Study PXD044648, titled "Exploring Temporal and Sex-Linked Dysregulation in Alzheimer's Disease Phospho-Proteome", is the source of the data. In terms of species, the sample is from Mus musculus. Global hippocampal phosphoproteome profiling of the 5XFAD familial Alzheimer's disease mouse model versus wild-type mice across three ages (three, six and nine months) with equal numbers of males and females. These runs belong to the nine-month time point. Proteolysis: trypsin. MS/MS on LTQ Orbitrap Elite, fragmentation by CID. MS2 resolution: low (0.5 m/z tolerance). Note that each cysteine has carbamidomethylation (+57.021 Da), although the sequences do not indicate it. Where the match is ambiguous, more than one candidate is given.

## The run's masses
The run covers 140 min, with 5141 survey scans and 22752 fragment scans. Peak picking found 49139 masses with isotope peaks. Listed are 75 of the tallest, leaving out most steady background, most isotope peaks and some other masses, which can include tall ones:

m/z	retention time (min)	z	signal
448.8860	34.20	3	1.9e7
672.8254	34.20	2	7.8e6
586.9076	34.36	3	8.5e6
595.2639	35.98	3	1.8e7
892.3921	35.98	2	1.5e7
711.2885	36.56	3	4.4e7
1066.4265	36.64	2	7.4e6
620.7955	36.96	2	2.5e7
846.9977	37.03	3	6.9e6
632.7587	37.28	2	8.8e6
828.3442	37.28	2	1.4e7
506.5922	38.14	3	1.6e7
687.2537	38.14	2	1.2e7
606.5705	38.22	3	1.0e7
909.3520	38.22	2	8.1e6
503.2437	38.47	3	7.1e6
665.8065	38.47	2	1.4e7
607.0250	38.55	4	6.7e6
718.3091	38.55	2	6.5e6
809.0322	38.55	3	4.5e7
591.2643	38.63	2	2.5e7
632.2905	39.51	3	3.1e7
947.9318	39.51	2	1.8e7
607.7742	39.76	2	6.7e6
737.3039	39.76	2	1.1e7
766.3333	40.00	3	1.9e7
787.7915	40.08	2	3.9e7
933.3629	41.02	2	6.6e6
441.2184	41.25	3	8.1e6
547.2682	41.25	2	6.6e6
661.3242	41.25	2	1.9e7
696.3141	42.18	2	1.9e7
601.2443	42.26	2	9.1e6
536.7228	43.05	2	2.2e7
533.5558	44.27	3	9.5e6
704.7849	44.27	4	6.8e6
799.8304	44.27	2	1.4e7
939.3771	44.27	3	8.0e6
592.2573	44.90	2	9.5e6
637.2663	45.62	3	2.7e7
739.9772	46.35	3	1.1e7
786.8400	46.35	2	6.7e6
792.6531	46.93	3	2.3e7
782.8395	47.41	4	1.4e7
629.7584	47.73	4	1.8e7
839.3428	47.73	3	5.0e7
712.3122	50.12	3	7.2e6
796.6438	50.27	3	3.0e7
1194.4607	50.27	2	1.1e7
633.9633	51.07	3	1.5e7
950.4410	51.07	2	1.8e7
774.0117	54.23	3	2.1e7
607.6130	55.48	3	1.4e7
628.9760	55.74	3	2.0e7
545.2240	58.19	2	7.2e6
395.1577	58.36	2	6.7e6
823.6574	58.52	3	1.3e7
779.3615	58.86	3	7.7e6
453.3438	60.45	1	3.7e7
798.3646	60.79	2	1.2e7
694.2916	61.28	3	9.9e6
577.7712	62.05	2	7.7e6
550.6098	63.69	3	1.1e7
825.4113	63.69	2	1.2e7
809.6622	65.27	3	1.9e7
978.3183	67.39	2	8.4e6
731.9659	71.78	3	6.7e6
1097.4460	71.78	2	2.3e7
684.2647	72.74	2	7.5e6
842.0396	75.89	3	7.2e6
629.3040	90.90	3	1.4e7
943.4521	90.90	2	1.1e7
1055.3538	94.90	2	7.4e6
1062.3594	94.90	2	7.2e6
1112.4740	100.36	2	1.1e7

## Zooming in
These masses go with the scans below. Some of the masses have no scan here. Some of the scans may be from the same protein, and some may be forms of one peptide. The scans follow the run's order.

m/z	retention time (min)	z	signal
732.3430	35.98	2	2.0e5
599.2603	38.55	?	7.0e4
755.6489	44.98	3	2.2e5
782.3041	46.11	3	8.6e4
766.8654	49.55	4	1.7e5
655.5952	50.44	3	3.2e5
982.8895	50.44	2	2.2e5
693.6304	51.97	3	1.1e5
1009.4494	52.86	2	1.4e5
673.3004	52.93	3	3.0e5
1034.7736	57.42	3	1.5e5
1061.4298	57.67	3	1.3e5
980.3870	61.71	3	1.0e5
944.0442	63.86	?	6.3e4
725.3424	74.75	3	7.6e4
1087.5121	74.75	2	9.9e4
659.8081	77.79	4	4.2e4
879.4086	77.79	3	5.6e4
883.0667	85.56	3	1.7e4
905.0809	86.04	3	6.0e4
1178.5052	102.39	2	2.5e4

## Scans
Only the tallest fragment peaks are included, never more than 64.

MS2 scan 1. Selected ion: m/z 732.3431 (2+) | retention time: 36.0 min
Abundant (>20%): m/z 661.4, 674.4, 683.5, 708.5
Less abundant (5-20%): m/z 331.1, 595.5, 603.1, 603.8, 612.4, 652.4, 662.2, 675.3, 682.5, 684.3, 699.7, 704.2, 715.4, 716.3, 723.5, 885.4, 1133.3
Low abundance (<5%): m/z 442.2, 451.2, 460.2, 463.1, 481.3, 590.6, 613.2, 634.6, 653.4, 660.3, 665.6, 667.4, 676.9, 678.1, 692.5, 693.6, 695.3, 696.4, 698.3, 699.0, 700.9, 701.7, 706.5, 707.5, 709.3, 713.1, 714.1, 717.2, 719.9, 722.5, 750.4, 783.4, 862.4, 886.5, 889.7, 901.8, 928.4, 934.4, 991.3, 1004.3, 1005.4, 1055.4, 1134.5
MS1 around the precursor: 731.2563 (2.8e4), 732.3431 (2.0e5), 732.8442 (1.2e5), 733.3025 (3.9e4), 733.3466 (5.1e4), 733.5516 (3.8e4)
Peaks accounted for:
683.5  b6-H2O
723.5  prec-H2O++
1004.3  b9
460.2  y3
442.2  y3-H2O
451.2  b4
1005.4  b9 isotope
Leading candidate: YSLSSYTSDRER
Confidence in the match: 35%
Protein: Protocadherin alpha C2 (Pcdhac2, Q91Y09), if the peptide is right

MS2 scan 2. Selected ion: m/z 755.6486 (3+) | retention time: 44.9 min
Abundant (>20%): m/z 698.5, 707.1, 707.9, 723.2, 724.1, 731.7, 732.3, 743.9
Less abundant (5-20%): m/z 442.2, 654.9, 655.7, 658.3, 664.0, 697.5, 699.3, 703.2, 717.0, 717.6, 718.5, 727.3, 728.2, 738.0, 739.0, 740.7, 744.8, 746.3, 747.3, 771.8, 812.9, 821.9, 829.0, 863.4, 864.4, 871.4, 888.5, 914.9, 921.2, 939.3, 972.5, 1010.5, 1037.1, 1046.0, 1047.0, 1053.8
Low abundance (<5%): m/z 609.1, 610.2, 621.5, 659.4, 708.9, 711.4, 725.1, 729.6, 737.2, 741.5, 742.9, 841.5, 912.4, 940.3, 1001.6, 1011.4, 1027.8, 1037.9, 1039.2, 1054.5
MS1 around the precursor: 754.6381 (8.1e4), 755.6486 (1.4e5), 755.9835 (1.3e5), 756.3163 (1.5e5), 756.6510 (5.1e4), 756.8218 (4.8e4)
Peaks accounted for:
707.1  b13++
723.2  prec-H3PO4+++
743.9  y13++
698.5  b13-H2O++
1046.0  b19++ or y19-H2O++
654.9  b12-H2O++
863.4  b16-H3PO4++
829.0  b15++
1037.1  b19-H2O++
442.2  y4
939.3  y8
664.0  b12++
771.8  b14++
841.5  y8-H3PO4
940.3  y8 isotope
Leading candidate: RASYDSVEDSSESENS(ph)PVAR
Confidence in the match: 98%
Protein: Protein piccolo (Pclo, Q9QYX7)

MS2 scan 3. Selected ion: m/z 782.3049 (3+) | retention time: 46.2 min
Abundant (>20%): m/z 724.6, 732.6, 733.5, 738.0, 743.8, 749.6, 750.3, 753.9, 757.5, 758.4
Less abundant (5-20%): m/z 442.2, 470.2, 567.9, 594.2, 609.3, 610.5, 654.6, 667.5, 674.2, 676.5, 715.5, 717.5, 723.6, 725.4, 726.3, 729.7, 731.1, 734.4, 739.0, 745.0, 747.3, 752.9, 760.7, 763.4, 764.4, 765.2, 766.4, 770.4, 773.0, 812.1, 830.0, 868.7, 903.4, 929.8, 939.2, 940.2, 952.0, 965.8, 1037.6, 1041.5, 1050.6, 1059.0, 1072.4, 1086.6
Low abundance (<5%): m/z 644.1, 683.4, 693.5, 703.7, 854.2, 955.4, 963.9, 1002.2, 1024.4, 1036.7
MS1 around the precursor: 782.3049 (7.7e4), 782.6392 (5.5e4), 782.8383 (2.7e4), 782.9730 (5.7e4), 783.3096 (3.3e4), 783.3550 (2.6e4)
Peaks accounted for:
743.8  y13++
749.6  prec-H3PO4+++
1050.6  b18++ or y18-H2O++
903.4  b16-H3PO4++
952.0  b17-H3PO4++
609.3  y5
442.2  y4
747.3  b13++
Leading candidate: RASYDS(ph)VEDSSESENS(ph)PVAR
Confidence in the match: 25%
Other possibilities: RAS(ph)YDSVEDSSESENS(ph)PVAR - 25%; RASYDSVEDS(ph)SESENS(ph)PVAR - 20%; RASYDSVEDSS(ph)ESENS(ph)PVAR - 15%
The doubt is over which residue is modified.
Protein: Protein piccolo (Pclo, Q9QYX7)

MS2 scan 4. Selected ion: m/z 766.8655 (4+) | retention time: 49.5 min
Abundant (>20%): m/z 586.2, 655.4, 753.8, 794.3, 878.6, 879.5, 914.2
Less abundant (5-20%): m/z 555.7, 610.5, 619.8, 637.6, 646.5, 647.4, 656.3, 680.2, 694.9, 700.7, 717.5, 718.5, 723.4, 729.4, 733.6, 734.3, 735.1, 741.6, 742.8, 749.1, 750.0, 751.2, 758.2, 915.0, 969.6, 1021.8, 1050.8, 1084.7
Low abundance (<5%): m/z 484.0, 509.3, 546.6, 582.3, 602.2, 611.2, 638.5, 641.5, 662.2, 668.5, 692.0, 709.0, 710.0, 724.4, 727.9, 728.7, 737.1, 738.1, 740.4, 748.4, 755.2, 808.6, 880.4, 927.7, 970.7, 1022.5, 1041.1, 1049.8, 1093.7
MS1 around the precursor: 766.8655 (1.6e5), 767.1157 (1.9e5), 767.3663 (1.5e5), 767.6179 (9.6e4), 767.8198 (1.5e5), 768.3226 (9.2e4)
Peaks accounted for:
878.6  y17++
655.4  b13++
914.2  y18++
586.2  y17+++
646.5  y19-H2O+++ or b13-H2O++
723.4  a7 or y22-H2O+++
734.3  b7-NH3
680.2  b6
751.2  b7
509.3  y5
Leading candidate: EHANIDAQSGSQAPNPSTTISPGKS(ph)PPPAK
Confidence in the match: 45%
Other possibilities: EHANIDAQSGSQAPNPSTTIS(ph)PGKSPPPAK - 30%; EHANIDAQSGSQAPNPS(ph)TTISPGKSPPPAK - 10%
The doubt is over which residue is modified.
Protein: NAD-dependent protein deacetylase sirtuin-2 (Sirt2, Q8VDQ8), if the peptide is right

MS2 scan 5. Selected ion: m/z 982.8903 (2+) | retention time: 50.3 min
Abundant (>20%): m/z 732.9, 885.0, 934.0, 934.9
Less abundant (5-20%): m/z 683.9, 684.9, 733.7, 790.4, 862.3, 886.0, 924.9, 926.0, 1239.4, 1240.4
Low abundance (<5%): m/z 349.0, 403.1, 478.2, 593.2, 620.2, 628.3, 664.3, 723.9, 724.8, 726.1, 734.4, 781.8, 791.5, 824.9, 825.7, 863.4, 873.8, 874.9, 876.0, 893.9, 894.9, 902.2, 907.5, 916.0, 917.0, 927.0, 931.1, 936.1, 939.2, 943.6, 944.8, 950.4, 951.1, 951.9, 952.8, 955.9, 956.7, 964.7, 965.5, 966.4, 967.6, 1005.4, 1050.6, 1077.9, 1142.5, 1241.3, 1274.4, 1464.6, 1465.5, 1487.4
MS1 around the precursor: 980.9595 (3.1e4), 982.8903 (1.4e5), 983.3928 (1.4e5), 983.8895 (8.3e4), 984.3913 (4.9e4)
Peaks accounted for:
934.0  prec-H3PO4++
732.9  y13++
683.9  y13-H3PO4++
1239.4  y11
862.3  y8
790.4  y14++
1240.4  y11 isotope
873.8  y15++
723.9  y13-H2O++
478.2  y4
824.9  y15-H3PO4++
628.3  b6-H3PO4
863.4  y8 isotope
620.2  y11++
593.2  y5
1005.4  b9-H3PO4
403.1  b4-H3PO4
1274.4  b12-H3PO4
Leading candidate: SMS(ph)DPKPLS(ph)PTADESSR
Confidence in the match: 95%
Protein: Protein piccolo (Pclo, Q9QYX7)

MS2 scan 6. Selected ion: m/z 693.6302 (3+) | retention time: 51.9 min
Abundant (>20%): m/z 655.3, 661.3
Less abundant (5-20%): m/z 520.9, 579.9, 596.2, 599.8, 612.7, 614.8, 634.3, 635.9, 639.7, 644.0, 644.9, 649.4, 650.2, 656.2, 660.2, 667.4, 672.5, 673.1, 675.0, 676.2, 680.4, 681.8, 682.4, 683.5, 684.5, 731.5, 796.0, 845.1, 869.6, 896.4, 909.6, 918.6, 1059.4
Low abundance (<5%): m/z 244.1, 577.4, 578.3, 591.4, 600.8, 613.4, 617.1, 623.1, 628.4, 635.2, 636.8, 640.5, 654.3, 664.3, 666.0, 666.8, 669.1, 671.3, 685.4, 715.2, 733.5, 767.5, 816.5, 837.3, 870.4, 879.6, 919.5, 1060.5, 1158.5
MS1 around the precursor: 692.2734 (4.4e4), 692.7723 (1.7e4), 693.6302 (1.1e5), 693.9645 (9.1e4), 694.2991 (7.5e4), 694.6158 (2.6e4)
Peaks accounted for:
661.3  prec-H3PO4+++
655.3  y16+++
918.6  y15++
612.7  y15+++
845.1  y14++
869.6  y15-H3PO4++
796.0  y14-H3PO4++
680.4  y11-H3PO4++
577.4  y9++
816.5  y13++
244.1  b2
715.2  y5
767.5  y13-H3PO4++
879.6  b15++
Leading candidate: DQFGSSHS(ph)LPEVQQHM(ox)R
Confidence in the match: 75%
Other possibilities: DQFGS(ph)SHSLPEVQQHM(ox)R - 15%; DQFGSS(ph)HSLPEVQQHM(ox)R - 10%
The doubt is over which residue is modified.
Protein: Protein piccolo (Pclo, Q9QYX7)

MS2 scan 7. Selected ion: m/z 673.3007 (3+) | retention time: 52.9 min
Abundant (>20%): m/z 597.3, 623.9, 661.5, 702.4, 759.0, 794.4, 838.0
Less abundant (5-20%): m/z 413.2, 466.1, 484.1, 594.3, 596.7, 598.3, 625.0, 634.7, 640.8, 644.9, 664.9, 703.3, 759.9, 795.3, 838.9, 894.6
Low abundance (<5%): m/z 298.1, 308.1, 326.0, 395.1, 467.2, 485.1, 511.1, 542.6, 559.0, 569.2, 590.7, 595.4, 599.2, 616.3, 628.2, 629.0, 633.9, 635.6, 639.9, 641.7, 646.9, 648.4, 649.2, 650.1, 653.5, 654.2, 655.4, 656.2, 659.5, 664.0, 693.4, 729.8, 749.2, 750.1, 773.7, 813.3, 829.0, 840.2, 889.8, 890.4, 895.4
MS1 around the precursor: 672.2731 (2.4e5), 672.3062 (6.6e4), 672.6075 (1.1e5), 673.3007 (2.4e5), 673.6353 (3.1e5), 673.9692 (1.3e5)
Peaks accounted for:
702.4  y11++
759.0  y12++
838.0  y14++
794.4  y13++
597.3  b6-H2O
596.7  y15+++
894.6  y15++
644.9  y10++
640.8  prec-H3PO4+++
484.1  b5-H2O
594.3  y9++
598.3  b6-H2O isotope
485.1  b5-H2O isotope
Leading candidate: ETISAIDTS(ph)PKENT(ph)PVR
Confidence in the match: 95%
Protein: Protein shisa-6 (Shisa6, Q3UH99)

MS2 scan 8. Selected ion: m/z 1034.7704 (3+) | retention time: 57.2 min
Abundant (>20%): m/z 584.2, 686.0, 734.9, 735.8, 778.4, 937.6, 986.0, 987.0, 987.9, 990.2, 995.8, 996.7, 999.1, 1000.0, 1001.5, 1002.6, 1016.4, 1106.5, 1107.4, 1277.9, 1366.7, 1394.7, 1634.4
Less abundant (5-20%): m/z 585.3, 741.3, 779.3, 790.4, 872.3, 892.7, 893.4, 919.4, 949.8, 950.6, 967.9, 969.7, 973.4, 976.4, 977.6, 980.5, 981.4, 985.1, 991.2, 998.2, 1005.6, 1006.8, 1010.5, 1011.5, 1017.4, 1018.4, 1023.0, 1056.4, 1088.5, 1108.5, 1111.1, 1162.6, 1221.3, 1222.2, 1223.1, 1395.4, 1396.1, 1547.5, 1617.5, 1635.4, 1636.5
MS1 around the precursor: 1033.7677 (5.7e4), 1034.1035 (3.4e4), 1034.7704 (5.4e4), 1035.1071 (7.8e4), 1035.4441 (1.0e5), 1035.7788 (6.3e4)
Peaks accounted for:
999.1  y18++
734.9  y13++
996.7  b19++ or y27+++
1106.5  b11
584.2  y5
778.4  y14++
1107.4  b11 isotope
1394.7  y25++
1634.4  b16
585.3  y5 isotope
980.5  y9
893.4  y16++
1222.2  y22++
967.9  y26+++
1635.4  b16 isotope
950.6  y17++
981.4  y9 isotope
1088.5  b11-H2O
973.4  b10-H2O
872.3  b9-H2O
1056.4  y19++
1547.5  b15
Leading candidate: GGSLGCQTETDPDTQSPPYMGATS(ph)PPKDK
Confidence in the match: 80%
Other possibilities: GGSLGCQTETDPDTQSPPYMGAT(ph)SPPKDK - 5%
The doubt is over which residue is modified.
Protein: Protein piccolo (Pclo, Q9QYX7)

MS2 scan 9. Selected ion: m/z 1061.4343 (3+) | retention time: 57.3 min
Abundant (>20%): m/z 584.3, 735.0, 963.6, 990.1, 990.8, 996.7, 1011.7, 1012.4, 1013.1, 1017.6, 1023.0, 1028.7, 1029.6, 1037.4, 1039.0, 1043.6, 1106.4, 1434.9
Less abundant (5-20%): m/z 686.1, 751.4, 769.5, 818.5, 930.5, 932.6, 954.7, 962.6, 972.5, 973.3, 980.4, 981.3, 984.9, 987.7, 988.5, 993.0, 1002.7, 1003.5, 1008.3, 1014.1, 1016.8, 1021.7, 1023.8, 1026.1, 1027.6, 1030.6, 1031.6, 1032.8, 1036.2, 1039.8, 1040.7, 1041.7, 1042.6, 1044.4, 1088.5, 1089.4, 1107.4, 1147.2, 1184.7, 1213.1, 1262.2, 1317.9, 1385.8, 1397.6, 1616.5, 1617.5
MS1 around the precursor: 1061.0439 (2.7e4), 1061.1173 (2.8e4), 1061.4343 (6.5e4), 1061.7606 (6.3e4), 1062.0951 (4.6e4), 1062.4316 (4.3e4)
Peaks accounted for:
1028.7  prec-H3PO4+++
1039.0  y18++
735.0  y13++
1106.4  b11
990.1  y18-H3PO4++ or y17++
584.3  y5
1434.9  y25++
980.4  y9
1262.2  y22++
981.3  y9 isotope
1088.5  b11-H2O
987.7  b19-H3PO4++
1107.4  b11 isotope
1147.2  y20++
1036.2  b19++
1213.1  y22-H3PO4++
1027.6  b19-H2O++
1385.8  y25-H3PO4++
751.4  y6
818.5  y14++
1616.5  b16-H3PO4
769.5  y14-H3PO4++
1617.5  b16-H3PO4 isotope
954.7  b18++
Leading candidate: GGSLGCQTETDPDTQS(ph)PPYMGATS(ph)PPKDK
Confidence in the match: 80%
Protein: Protein piccolo (Pclo, Q9QYX7), if the peptide is right

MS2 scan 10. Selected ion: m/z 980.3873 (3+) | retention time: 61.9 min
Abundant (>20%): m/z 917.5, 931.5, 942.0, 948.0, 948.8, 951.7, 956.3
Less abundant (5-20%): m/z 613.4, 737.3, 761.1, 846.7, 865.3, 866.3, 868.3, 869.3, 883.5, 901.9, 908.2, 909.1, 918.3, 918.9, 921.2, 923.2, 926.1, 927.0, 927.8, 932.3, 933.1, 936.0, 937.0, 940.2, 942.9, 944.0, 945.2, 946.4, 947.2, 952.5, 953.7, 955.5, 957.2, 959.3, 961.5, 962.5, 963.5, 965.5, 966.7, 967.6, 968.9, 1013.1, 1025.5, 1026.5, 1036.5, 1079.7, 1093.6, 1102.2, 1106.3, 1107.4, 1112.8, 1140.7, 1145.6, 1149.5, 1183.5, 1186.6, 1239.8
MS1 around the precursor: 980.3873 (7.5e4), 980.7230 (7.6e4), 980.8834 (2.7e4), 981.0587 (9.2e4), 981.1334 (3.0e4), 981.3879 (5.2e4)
Peaks accounted for:
948.0  prec-H3PO4+++
917.5  y16++
1106.3  b11
613.4  y11++
1107.4  b11 isotope
737.3  y7
1025.5  y18++
868.3  y8
1036.5  b19++
1102.2  b20++
761.1  y13++
1140.7  y20++
Leading candidate: GGSLGCQTETDPDTQS(ph)PPYMGATS(ph)PPK
Confidence in the match: 70%
Other possibilities: GGSLGCQTETDPDTQS(ph)PPYMGAT(ph)SPPK - 10%; GGSLGCQTETDPDT(ph)QSPPYMGATS(ph)PPK - 5%
The doubt is over which residue is modified.
Protein: Protein piccolo (Pclo, Q9QYX7)

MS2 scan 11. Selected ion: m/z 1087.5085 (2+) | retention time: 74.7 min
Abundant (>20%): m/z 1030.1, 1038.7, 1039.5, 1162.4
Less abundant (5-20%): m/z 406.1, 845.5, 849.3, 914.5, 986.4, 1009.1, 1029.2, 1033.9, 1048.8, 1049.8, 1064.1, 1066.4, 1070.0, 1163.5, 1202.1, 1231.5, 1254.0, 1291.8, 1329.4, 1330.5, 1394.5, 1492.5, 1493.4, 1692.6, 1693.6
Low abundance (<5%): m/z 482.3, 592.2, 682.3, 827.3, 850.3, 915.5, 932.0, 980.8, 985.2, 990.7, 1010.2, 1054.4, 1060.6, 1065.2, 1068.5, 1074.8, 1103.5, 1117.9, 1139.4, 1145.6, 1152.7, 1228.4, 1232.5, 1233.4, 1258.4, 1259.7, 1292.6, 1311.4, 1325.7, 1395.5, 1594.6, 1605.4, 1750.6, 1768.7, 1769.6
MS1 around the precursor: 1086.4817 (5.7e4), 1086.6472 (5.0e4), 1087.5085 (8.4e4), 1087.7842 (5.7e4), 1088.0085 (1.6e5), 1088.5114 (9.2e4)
Peaks accounted for:
1038.7  prec-H3PO4++
1162.4  y10
1329.4  y11
914.5  b9-H3PO4
1492.5  y12
1163.5  y10 isotope
1394.5  y12-H3PO4
1692.6  y14
849.3  y7
1693.6  y14 isotope
1330.5  y11 isotope
406.1  y3
1493.4  y12 isotope
845.5  b8
1231.5  y11-H3PO4
1395.5  y12-H3PO4 isotope
482.3  b5
1768.7  b16
1232.5  y11-H3PO4 isotope
1594.6  y14-H3PO4
682.3  b7
915.5  b9-H3PO4 isotope
932.0  y16++
1769.6  b16 isotope
850.3  y7 isotope
1311.4  y11-H2O
592.2  y5
1750.6  b16-H2O
Leading candidate: LPTAVSLYS(ph)PTDEQSVMQK
Confidence in the match: 98%
Protein: Protein piccolo (Pclo, Q9QYX7)

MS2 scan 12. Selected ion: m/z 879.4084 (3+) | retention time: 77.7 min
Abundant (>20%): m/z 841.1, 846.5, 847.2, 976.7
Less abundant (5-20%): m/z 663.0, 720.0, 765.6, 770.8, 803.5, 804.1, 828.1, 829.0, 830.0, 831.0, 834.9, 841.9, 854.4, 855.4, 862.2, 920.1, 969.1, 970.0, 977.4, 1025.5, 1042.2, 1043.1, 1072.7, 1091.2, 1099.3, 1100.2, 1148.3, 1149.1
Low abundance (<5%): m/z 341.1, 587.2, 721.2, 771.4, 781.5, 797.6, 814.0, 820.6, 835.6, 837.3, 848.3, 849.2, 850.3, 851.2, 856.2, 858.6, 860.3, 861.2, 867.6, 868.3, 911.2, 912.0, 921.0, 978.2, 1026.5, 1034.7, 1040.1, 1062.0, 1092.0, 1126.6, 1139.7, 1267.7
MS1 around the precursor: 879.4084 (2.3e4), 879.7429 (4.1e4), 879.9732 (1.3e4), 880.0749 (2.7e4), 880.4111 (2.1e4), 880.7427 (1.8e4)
Peaks accounted for:
847.2  prec-H3PO4+++
976.7  y17-H3PO4++
663.0  y11++
969.1  y16++
803.5  y20+++
720.0  y12++
828.1  y14++
1091.2  y18++
1042.2  y18-H3PO4++
920.1  y16-H3PO4++
1148.3  y19++ or b20-H3PO4++
1025.5  y17++
850.3  b7-NH3
341.1  y3
587.2  b5
Leading candidate: LDLNMLS(ph)DSENPQHLELHEPPK
Confidence in the match: 85%
Other possibilities: LDLNMLSDS(ph)ENPQHLELHEPPK - 10%
The doubt is over which residue is modified.
Protein: Protein piccolo (Pclo, Q9QYX7)

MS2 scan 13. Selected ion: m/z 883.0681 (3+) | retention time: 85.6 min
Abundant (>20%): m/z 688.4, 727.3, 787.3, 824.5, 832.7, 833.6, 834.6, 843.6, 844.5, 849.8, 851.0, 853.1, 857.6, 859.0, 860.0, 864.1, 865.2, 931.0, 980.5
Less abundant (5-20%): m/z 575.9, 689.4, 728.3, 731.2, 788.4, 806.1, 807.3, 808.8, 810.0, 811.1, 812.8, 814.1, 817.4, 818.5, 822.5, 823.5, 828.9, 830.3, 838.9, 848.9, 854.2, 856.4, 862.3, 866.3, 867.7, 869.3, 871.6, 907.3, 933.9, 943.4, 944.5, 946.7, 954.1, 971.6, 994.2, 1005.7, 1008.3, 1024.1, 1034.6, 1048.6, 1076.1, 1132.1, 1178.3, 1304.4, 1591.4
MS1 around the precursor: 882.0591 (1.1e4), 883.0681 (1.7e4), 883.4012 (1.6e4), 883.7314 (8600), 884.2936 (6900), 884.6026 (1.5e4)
Peaks accounted for:
688.4  y6
931.0  b17++
980.5  b18++
859.0  y16-H2O++
787.3  y7
853.1  b15++
689.4  y6 isotope
788.4  y7 isotope
943.4  y9
944.5  y9 isotope
1304.4  b11
869.3  y8-NH3
1591.4  b14
867.7  y16++
1076.1  b9
Leading candidate: ISDS(ph)DISDYEVDDGIGVVPPVGYR
Confidence in the match: 25%
Other possibilities: IS(ph)DSDISDYEVDDGIGVVPPVGYR - 25%; ISDSDIS(ph)DYEVDDGIGVVPPVGYR - 20%; ISDSDISDY(ph)EVDDGIGVVPPVGYR - 15%
The doubt is over which residue is modified.
Protein: Regulating synaptic membrane exocytosis protein 1 (Rims1, Q99NE5)

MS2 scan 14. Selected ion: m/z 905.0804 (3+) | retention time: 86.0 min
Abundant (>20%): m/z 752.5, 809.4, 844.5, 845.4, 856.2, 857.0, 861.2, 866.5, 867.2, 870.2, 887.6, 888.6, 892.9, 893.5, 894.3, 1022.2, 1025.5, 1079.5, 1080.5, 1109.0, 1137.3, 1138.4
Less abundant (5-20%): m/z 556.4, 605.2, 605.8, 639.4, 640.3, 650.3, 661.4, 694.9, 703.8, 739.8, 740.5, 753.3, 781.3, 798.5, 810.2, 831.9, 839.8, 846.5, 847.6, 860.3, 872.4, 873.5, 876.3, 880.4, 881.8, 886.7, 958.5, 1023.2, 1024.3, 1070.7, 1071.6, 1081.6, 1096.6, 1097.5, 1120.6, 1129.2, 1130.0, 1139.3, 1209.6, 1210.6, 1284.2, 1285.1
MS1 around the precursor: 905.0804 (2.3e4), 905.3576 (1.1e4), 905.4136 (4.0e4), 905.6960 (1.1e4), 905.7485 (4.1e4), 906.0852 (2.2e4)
Peaks accounted for:
1079.5  y18++
893.5  y7 or b8-H2O
1137.3  y9
844.5  y14++
752.5  y12++
1022.2  y8
809.4  y13++
1138.4  y9 isotope
1025.5  b9
1209.6  b11
739.8  b14-H3PO4++
1096.6  b10
872.4  prec-H3PO4+++
1023.2  y8 isotope
1129.2  y19++
958.5  y16++
650.3  y5
556.4  b5
798.5  b7
1097.5  b10 isotope
1284.2  b22++
1210.6  b11 isotope
Leading candidate: ITEIVNQLNALS(ph)SLDEDQDDCIK
Confidence in the match: 65%
Other possibilities: ITEIVNQLNALSS(ph)LDEDQDDCIK - 25%
The doubt is over which residue is modified.
Protein: EH domain-binding protein 1 (Ehbp1, Q69ZW3)

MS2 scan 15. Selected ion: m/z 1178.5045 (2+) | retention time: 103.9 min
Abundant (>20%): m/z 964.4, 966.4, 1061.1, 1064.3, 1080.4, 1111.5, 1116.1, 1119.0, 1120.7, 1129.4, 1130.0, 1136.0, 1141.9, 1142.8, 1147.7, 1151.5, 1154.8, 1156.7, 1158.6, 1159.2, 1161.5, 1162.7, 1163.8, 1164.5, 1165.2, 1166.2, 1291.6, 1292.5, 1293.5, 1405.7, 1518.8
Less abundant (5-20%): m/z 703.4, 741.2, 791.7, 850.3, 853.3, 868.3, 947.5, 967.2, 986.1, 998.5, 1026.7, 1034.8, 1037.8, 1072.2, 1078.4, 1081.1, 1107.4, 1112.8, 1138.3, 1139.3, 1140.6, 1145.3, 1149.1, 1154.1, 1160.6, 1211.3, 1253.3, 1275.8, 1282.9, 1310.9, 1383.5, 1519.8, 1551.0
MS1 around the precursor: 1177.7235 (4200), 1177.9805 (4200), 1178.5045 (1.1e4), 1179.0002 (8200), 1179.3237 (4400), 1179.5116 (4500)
Peaks accounted for:
1129.4  prec-H3PO4++
1292.5  y11
1293.5  y11 isotope
1080.4  b10-H3PO4
966.4  b9-H3PO4
1405.7  y12
1064.3  b9
964.4  y8
1518.8  y13
850.3  y7
853.3  b8-H3PO4
703.4  y6
1519.8  y13 isotope
947.5  y8-NH3
967.2  b9-H3PO4 isotope
Leading candidate: S(ph)ASSS(ph)EELINTLNFLDEAQK
Confidence in the match: 30%
Other possibilities: S(ph)ASS(ph)SEELINTLNFLDEAQK - 25%; S(ph)AS(ph)SSEELINTLNFLDEAQK - 15%; SAS(ph)SS(ph)EELINTLNFLDEAQK - 5%
The doubt is over which residue is modified.
Protein: EH domain-binding protein 1 (Ehbp1, Q69ZW3), if the peptide is right

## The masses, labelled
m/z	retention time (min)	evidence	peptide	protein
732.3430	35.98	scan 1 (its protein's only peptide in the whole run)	YSLSSYTSDRER (only a guess)	Pcdhac2, if the peptide is right (rests on one peptide)
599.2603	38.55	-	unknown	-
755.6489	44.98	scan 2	RASYDSVEDSSESENS(ph)PVAR	Pclo
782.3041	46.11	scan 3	RASYDS(ph)VEDSSESENS(ph)PVAR (site uncertain)	Pclo
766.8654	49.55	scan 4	EHANIDAQSGSQAPNPSTTISPGKS(ph)PPPAK (only a guess)	Sirt2, if the peptide is right
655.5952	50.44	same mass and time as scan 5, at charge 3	SMS(ph)DPKPLS(ph)PTADESSR	Pclo
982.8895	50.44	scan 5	SMS(ph)DPKPLS(ph)PTADESSR	Pclo
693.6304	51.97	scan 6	DQFGSSHS(ph)LPEVQQHM(ox)R (site uncertain)	Pclo
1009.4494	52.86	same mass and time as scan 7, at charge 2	ETISAIDTS(ph)PKENT(ph)PVR	Shisa6
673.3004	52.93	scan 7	ETISAIDTS(ph)PKENT(ph)PVR	Shisa6
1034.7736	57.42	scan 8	GGSLGCQTETDPDTQSPPYMGATS(ph)PPKDK (site uncertain)	Pclo
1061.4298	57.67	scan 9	GGSLGCQTETDPDTQS(ph)PPYMGATS(ph)PPKDK (uncertain)	Pclo, if the peptide is right
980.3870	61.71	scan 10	GGSLGCQTETDPDTQS(ph)PPYMGATS(ph)PPK (site uncertain)	Pclo
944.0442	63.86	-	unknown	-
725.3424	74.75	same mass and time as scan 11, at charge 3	LPTAVSLYS(ph)PTDEQSVMQK	Pclo
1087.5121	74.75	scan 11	LPTAVSLYS(ph)PTDEQSVMQK	Pclo
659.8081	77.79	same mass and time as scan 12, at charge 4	LDLNMLS(ph)DSENPQHLELHEPPK (site uncertain)	Pclo
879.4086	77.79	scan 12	LDLNMLS(ph)DSENPQHLELHEPPK (site uncertain)	Pclo
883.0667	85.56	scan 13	ISDS(ph)DISDYEVDDGIGVVPPVGYR (site uncertain)	Rims1
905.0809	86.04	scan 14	ITEIVNQLNALS(ph)SLDEDQDDCIK (site uncertain)	Ehbp1
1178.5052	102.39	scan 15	S(ph)ASSS(ph)EELINTLNFLDEAQK (only a guess)	Ehbp1, if the peptide is right

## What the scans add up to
- Scans 2, 3, 5, 6, 8, 10, 11 and 12: 7 peptides of Protein piccolo (Pclo, Q9QYX7). These scans cover residues 1442-1461, 1821-1839, 3491-3519, 3608-3624, 4318-4334 and 4516-4537 of its 5068 residues. Scan 9 may belong here too.